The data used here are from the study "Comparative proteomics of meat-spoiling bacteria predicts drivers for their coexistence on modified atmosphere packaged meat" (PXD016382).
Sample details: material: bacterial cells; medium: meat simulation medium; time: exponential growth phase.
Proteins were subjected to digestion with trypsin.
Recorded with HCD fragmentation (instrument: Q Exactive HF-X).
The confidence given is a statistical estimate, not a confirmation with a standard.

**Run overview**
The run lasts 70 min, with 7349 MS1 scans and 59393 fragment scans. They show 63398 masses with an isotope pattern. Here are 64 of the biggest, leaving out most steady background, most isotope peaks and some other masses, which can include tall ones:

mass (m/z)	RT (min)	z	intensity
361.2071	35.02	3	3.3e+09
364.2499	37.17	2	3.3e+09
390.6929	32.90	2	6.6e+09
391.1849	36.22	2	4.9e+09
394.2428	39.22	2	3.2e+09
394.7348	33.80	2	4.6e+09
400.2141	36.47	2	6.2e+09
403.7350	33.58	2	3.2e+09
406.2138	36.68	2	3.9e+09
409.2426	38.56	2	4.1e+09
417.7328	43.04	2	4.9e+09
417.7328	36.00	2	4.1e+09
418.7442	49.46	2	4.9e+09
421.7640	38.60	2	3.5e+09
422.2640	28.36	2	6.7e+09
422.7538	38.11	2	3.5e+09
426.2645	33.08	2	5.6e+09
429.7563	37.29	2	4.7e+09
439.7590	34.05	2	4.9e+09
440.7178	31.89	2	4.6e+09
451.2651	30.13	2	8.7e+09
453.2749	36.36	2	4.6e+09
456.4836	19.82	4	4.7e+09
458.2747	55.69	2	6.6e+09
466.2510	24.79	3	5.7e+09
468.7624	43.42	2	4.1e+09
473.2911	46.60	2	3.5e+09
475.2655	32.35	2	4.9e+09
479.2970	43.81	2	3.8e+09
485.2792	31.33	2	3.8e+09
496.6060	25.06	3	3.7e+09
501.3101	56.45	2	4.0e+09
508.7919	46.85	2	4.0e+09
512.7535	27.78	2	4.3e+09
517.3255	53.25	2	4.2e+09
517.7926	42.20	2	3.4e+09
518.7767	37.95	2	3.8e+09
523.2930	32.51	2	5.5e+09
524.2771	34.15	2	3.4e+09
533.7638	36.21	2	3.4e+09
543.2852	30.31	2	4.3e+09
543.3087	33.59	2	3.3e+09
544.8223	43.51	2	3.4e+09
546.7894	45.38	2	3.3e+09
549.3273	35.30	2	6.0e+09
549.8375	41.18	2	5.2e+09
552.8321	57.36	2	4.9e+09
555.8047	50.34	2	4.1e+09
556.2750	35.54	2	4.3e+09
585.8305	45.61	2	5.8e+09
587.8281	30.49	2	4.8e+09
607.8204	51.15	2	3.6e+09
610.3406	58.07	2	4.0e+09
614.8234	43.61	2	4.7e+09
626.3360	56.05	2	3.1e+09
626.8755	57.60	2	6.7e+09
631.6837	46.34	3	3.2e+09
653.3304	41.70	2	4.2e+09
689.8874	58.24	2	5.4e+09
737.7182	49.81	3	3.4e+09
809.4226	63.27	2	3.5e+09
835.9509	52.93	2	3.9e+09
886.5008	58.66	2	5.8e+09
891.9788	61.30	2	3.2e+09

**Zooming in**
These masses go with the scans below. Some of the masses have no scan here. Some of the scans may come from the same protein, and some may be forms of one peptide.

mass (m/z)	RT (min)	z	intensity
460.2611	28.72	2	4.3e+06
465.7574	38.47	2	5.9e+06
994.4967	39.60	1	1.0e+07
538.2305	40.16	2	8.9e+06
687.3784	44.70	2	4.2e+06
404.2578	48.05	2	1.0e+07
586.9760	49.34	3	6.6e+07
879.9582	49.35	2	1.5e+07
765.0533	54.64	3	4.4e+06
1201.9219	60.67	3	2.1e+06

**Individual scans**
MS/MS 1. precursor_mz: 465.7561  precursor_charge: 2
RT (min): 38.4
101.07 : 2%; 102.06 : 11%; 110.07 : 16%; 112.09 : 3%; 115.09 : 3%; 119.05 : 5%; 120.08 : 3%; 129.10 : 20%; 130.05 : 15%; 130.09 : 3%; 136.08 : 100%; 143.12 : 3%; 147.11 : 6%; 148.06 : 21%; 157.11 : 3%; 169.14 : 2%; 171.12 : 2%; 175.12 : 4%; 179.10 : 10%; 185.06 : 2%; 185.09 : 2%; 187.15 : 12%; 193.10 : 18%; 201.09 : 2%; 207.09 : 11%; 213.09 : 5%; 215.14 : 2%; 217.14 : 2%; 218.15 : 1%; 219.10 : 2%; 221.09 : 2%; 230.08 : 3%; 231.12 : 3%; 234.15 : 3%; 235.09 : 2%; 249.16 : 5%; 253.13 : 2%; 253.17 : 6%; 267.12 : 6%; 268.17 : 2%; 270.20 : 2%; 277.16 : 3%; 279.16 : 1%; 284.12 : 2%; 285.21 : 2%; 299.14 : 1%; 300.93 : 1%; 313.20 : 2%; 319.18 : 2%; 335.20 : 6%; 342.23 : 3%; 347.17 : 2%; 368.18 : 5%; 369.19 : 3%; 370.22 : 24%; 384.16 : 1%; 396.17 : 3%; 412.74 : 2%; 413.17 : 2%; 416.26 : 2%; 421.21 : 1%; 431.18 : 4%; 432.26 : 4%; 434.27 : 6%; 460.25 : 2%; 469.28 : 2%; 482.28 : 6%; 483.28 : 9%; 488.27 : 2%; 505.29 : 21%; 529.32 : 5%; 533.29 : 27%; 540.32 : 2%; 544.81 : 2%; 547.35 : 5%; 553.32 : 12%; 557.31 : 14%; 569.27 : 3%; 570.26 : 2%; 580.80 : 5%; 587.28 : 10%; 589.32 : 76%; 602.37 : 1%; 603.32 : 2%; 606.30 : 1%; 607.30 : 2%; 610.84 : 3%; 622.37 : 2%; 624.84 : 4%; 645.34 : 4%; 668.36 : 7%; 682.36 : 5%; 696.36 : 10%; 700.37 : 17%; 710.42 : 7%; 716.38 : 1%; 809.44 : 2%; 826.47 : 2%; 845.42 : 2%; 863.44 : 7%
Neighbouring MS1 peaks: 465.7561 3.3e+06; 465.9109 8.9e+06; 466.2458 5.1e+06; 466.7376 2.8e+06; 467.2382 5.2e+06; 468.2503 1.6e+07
Hits:
#1 GYYLVTSK: 99%
Fragment matches: y1-18 129.10, y1-17 130.09, immonium Y 136.08, y1 147.11, a2 193.10, b2 221.09, y2 234.15, y3 335.20, b3 384.16, y4-18 416.26, y4 434.27, y5 547.35, y6 710.42

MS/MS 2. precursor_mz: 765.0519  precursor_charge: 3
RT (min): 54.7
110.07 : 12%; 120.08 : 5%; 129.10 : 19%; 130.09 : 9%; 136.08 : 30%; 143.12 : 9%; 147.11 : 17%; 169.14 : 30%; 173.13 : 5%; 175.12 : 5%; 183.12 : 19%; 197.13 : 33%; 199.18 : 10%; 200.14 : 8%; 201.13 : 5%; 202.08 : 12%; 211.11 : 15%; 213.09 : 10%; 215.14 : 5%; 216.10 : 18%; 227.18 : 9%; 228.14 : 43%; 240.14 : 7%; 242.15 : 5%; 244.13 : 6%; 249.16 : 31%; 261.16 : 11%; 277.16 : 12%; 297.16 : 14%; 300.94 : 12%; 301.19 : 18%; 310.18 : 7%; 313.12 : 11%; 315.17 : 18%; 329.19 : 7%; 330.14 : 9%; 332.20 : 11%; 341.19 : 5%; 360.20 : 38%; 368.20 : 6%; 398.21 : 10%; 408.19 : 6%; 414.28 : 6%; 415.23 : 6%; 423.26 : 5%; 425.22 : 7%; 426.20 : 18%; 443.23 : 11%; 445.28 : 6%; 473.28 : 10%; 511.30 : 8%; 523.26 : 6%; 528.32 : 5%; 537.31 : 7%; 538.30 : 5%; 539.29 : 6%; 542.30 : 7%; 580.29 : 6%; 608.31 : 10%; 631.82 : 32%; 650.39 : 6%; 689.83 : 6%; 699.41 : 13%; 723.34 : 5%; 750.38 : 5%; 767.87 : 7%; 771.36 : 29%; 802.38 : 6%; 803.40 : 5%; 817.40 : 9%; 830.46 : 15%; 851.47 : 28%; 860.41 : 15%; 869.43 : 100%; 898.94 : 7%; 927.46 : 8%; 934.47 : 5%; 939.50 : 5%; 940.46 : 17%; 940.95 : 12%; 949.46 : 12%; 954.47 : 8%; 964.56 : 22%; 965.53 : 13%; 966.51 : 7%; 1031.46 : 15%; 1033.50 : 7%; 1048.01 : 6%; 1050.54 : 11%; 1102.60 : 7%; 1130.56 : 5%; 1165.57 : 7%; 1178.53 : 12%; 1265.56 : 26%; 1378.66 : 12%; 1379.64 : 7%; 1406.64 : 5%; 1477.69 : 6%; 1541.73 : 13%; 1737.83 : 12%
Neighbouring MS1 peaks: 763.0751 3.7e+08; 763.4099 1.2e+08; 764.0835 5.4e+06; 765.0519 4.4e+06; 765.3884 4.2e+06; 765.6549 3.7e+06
Hits:
#1 LNSAGIPVYLSFGNHDFEANK: 90%
Fragment matches: immonium H 110.07, immonium F 120.08, y1-18 129.10, y1-17 130.09, immonium Y 136.08, y1 147.11, int(PV-28) 169.14, int(LS-28) 173.13, int(LS-18) 183.12, int(PV) 197.13, a2 200.14, int(LS) 201.13, int(NS) 202.08, b2-17 211.11, int(SAG) 216.10, b2 228.14, int(AGI) 242.15, y2-17 244.13, int(YL-28) 249.16, y2 261.16, int(YL) 277.16, b3-18 297.16, b3 315.17, int(SAGI) 329.19, int(NSAG) 330.14, y3 332.20, int(PVY) 360.20, b4-18 368.20, a5 415.23, b5-18 425.22, b5-17 426.20, b5 443.23, int(IPVY) 473.28, b6-18 538.30, b6-17 539.29, y5 608.31, y12^2+ 689.83, y6 723.34, y13^2+ 771.36, y15-18^2+ 860.41, y15^2+ 869.43, y17^2+ 954.47, y9 1031.46, y19^2+ 1033.50, y10 1178.53, y11 1265.56, y12 1378.66, y13 1541.73, y15 1737.83

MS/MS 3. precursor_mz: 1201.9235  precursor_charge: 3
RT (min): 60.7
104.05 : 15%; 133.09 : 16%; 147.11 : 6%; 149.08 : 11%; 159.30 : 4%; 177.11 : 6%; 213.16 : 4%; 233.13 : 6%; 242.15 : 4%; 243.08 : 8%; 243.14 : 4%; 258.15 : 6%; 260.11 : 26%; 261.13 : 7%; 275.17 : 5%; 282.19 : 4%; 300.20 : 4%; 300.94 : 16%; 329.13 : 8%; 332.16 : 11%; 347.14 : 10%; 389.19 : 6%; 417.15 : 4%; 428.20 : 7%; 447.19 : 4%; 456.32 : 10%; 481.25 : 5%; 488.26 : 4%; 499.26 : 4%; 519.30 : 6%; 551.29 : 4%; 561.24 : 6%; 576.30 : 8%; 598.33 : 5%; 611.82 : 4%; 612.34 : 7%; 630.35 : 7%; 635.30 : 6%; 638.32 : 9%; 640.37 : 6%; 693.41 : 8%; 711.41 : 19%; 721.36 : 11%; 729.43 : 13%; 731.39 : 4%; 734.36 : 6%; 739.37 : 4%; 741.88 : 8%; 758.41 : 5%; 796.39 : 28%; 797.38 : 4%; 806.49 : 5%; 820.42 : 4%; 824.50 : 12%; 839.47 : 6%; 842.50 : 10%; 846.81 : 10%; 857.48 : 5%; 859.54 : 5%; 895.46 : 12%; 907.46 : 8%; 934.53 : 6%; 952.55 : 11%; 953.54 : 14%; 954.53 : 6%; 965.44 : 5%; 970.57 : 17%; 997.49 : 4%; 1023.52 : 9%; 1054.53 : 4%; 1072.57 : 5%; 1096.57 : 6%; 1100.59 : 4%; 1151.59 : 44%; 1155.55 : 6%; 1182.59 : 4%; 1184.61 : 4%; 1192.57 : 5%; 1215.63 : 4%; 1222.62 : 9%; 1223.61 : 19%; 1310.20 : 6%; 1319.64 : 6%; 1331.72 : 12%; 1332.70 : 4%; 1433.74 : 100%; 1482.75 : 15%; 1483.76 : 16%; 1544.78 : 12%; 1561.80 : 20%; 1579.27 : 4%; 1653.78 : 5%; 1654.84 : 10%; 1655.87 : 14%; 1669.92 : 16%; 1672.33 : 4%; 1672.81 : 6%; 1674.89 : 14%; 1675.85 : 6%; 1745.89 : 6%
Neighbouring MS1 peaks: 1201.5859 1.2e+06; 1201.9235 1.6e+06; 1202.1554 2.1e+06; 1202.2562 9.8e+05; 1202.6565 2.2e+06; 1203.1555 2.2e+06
Hits:
#1 MQSVDYQIGLYHGAVGIDGDPYAPFSVSDMLQK selected as M+2: 90%
Fragment matches: immonium M 104.05, y1 147.11, b2-17 243.08, y2-17 258.15, b2 260.11, y2 275.17, b3-18 329.13, int(PYA) 332.16, b3 347.14, b4-18 428.20, int(DPYA) 447.19, y4 519.30, b5 561.24, y10^2+ 576.30, y11^2+ 611.82, y6 721.36, y13^2+ 741.88, y7 820.42, y8 907.46, y9 1054.53, y10 1151.59, y11 1222.62, y13 1482.75, y13 13C 1483.76

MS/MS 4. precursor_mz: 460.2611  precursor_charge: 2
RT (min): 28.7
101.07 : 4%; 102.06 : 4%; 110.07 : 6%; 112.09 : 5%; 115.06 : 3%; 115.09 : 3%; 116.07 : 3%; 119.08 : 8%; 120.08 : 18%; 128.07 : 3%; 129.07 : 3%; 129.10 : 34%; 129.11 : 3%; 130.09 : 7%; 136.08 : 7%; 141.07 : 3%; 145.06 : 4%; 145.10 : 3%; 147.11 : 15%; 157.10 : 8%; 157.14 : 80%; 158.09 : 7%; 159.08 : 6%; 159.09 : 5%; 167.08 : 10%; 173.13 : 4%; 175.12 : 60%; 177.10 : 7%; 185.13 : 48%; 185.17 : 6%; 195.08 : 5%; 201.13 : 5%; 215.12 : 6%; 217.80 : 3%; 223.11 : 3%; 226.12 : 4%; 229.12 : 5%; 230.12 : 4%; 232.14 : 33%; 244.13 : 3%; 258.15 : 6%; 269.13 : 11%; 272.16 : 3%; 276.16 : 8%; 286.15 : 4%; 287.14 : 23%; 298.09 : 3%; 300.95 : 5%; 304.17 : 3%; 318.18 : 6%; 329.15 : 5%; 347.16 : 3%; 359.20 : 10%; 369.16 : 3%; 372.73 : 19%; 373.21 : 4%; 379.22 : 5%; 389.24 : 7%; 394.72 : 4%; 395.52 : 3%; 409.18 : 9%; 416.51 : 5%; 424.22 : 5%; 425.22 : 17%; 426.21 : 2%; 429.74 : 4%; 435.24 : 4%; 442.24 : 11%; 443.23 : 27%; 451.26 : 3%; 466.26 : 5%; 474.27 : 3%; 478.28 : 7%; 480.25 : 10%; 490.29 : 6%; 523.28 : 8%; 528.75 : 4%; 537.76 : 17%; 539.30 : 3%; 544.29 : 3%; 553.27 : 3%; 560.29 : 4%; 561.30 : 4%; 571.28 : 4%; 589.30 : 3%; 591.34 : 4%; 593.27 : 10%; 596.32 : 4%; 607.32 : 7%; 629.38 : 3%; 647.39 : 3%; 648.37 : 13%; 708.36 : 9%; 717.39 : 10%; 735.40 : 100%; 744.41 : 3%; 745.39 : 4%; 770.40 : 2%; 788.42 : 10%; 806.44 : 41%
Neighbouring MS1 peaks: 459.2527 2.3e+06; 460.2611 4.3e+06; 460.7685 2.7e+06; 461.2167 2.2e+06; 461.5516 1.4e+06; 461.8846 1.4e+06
Hits:
#1 LASGTTLEK: 90%
Fragment matches: immonium E 102.06, y1-18 129.10, y1-17 130.09, y1 147.11, a2 157.14, b2 185.13, y2-18 258.15, b3 272.16, y2 276.16, int(SGTT) 347.16, y7-18^2+ 359.20, int(GTTL) 373.21, y3 389.24, y8-18^2+ 394.72, precursor-18^2+ 451.26, y4 490.29, y5 591.34, y6 648.37, y7-18 717.39, y7 735.40, y8-18 788.42, y8 806.44

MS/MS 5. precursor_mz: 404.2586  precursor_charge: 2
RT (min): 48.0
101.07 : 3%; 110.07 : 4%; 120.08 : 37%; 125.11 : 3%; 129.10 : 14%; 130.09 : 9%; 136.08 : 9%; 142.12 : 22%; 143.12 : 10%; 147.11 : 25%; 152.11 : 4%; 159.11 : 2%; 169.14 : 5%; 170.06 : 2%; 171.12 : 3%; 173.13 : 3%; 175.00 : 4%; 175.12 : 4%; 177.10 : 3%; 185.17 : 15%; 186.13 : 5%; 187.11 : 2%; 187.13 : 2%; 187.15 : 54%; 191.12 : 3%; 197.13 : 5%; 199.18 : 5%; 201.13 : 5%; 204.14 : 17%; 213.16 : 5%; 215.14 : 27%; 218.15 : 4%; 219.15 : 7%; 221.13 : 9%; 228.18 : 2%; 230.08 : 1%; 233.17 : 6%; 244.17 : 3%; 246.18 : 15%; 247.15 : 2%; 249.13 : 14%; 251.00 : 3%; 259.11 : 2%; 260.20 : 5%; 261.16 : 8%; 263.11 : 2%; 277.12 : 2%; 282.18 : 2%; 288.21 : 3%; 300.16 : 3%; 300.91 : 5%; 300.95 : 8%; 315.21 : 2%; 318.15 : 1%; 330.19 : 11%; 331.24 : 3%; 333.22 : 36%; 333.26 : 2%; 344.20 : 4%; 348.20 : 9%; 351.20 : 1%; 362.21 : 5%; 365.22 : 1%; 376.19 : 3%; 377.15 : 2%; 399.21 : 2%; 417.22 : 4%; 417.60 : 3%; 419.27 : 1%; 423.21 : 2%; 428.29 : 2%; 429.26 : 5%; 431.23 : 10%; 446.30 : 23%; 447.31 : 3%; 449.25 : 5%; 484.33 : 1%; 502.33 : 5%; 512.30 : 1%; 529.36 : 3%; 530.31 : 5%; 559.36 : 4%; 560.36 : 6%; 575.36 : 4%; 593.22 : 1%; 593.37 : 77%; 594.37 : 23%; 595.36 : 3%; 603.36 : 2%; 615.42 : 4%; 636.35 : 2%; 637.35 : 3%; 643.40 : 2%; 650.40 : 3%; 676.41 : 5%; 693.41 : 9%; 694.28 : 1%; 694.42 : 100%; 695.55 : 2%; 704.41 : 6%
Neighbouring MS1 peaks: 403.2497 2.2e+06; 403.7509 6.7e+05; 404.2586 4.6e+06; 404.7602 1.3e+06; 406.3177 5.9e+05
Hits:
#1 ITFLSVK: 99%
Fragment matches: immonium F 120.08, y1-18 129.10, y1-17 130.09, y1 147.11, int(SV-28) 159.11, int(LS-28) 173.13, int(SV) 187.11, a2 187.15, b2-18 197.13, int(LS) 201.13, b2 215.14, int(TF-28) 221.13, int(FL-28) 233.17, y2 246.18, int(TF) 249.13, int(FL) 261.16, y3-18 315.21, int(FLS-18) 330.19, y3 333.22, b3-18 344.20, int(FLS) 348.20, b3 362.21, y4-18 428.29, y4 446.30, int(TFLS) 449.25, y5-18 575.36, y5 593.37, y6-18 676.41, y6 694.42

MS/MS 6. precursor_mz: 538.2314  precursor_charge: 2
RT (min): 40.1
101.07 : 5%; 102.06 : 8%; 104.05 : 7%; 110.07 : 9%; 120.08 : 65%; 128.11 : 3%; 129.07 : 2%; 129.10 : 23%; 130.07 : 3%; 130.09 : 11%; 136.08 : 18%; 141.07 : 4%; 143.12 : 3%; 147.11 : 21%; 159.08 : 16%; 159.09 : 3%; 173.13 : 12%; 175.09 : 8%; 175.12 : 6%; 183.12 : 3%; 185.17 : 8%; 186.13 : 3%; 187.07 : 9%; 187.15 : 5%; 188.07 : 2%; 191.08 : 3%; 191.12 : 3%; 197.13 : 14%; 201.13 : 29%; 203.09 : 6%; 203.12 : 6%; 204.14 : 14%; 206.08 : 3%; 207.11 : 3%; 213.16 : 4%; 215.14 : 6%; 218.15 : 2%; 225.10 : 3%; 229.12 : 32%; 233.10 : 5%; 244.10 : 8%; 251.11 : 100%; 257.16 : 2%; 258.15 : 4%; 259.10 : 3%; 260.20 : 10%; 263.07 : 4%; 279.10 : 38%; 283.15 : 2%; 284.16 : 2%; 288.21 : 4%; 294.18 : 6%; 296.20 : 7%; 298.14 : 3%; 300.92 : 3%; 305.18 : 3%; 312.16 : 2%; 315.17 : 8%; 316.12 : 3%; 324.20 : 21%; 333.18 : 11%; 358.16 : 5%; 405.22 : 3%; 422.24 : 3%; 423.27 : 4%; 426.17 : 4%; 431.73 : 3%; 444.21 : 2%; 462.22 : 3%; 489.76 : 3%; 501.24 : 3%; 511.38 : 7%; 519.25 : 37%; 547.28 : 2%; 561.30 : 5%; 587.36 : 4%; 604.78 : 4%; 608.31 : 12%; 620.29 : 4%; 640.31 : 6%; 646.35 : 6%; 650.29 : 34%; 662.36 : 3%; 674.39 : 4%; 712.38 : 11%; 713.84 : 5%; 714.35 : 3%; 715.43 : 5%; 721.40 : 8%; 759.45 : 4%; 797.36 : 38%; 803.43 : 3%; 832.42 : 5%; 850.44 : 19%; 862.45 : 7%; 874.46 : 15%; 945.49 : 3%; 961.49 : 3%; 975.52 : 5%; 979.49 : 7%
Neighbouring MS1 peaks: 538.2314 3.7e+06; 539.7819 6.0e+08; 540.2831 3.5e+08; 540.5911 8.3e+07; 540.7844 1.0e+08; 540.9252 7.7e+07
Hits:
#1 DYFMGEEGK: 99%
Fragment matches: immonium E 102.06, immonium M 104.05, immonium F 120.08, y1-18 129.10, y1-17 130.09, immonium Y 136.08, y1 147.11, int(GE-28) 159.08, y2-18 186.13, int(GE) 187.07, y2 204.14, a2 251.11, int(EE) 259.10, b2 279.10, y3-18 315.17, int(GEE) 316.12, y3 333.18, b3 426.17, y4-18 444.21, y4 462.22, y5-18 501.24, y5 519.25, y6 650.29, y7 797.36

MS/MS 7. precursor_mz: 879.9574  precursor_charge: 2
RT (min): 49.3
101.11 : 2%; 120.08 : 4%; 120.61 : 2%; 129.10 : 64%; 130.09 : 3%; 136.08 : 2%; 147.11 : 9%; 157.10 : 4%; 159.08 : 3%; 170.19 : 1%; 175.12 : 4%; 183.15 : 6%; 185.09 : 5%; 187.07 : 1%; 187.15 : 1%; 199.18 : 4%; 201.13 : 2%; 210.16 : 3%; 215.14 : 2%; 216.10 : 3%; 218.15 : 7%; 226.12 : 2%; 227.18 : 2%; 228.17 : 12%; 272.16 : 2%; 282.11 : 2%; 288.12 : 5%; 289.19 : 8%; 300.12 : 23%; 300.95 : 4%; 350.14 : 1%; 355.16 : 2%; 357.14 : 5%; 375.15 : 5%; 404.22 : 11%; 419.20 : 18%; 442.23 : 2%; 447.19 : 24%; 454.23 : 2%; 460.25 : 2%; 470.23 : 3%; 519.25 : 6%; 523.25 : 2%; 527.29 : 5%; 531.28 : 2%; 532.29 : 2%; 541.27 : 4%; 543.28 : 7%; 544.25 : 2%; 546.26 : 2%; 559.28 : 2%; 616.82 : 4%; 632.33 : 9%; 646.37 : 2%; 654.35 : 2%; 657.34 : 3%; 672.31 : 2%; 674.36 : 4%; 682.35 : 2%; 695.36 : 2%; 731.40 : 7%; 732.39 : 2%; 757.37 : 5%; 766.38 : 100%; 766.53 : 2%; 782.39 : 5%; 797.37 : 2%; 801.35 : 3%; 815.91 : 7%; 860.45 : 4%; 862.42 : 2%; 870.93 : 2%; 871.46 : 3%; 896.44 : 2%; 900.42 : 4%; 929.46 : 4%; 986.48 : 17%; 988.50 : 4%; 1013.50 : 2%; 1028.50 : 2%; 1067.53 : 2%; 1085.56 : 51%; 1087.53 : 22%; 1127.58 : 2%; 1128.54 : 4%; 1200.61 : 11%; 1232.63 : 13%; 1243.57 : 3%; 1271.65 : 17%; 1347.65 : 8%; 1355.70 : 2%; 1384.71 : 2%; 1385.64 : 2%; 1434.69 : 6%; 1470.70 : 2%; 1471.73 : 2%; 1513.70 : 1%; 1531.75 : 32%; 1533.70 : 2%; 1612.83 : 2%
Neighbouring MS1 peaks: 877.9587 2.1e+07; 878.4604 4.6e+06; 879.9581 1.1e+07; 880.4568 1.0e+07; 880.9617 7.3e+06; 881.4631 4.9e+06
Hits:
#1 TGESIALTGFSYQTQR: 90%
Fragment matches: immonium F 120.08, immonium Y 136.08, b2 159.08, y1 175.12, b3 288.12, b4-18 357.14, b4 375.15, b5-18 470.23, y4 532.29, b6-18 541.27, b6 559.28, b7-18 654.35, y5 695.36, y6 782.39, precursor-18^2+ 870.93, y7 929.46, y8 986.48, y9 1087.53, y10 1200.61, y11 1271.65

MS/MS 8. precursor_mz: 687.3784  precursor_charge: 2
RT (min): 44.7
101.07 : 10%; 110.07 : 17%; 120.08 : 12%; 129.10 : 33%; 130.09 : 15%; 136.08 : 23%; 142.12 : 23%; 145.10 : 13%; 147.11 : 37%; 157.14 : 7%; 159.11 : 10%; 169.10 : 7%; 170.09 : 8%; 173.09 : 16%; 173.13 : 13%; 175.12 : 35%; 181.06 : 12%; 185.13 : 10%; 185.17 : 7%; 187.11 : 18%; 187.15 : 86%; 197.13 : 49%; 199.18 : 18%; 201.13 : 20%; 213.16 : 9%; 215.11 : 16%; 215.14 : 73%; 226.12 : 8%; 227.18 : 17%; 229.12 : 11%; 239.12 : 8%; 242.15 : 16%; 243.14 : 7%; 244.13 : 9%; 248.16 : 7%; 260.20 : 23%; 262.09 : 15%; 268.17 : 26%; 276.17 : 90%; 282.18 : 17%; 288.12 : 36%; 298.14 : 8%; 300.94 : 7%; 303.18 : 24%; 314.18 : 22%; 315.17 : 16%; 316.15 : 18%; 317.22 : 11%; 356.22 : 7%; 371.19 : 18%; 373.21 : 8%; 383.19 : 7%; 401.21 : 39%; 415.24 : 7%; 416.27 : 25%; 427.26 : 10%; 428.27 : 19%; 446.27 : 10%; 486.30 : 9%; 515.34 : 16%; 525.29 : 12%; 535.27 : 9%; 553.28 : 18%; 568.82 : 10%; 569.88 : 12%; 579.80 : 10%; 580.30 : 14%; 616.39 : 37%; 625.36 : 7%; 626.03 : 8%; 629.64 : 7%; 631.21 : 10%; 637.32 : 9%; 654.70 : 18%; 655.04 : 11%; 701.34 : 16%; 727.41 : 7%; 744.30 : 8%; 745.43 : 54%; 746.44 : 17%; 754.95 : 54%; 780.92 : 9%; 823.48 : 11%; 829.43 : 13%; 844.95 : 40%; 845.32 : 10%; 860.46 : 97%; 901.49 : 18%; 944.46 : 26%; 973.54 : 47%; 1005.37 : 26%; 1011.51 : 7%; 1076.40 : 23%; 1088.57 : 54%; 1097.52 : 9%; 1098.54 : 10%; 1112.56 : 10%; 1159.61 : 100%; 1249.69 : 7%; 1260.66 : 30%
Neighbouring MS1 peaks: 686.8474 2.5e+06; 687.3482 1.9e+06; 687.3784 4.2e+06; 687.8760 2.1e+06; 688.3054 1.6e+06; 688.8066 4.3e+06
Hits:
#1 ITADLDETVIQR: 99%
Fragment matches: immonium Q 101.07, int(TA-28) 145.10, int(TA) 173.09, int(TV-28) 173.13, y1 175.12, int(VI-28) 185.17, a2 187.15, b2-18 197.13, int(TV) 201.13, int(VI) 213.16, b2 215.14, int(DL) 229.12, int(IQ) 242.15, b3-18 268.17, int(TAD) 288.12, y2 303.18, a4 373.21, b4-18 383.19, b4 401.21, y3 416.27, y4 515.34, y10^2+ 580.30, y5 616.39, y6 745.43, y7 860.46, y8 973.54, y9 1088.57, y10 1159.61, y11 1260.66

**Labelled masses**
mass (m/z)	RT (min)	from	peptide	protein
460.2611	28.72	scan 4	LASGTTLEK	DNA repair exonuclease family protein YhaO (A0ABM9V1I1)
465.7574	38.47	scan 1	GYYLVTSK	DNA repair exonuclease family protein YhaO (A0ABM9V1I1)
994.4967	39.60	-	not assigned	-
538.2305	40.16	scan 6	DYFMGEEGK	DNA repair exonuclease family protein YhaO (A0ABM9V1I1)
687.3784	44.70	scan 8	ITADLDETVIQR	DNA repair exonuclease family protein YhaO (A0ABM9V1I1)
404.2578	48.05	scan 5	ITFLSVK	DNA repair exonuclease family protein YhaO (A0ABM9V1I1)
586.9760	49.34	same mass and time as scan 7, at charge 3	TGESIALTGFSYQTQR	a variant or close relative of DNA repair exonuclease family protein YhaO (A0ABM9V1I1)
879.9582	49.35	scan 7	TGESIALTGFSYQTQR	a variant or close relative of DNA repair exonuclease family protein YhaO (A0ABM9V1I1)
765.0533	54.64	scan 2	LNSAGIPVYLSFGNHDFEANK	DNA repair exonuclease family protein YhaO (A0ABM9V1I1)
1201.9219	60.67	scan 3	MQSVDYQIGLYHGAVGIDGDPYAPFSVSDMLQK selected as M+2	DNA repair exonuclease family protein YhaO (A0ABM9V1I1)

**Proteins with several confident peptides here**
- Scans 1, 2, 3, 4, 5, 6, 7 and 8: 8 peptides of DNA repair exonuclease family protein YhaO (C122C_0296, A0ABM9V1I1) or of its close relatives.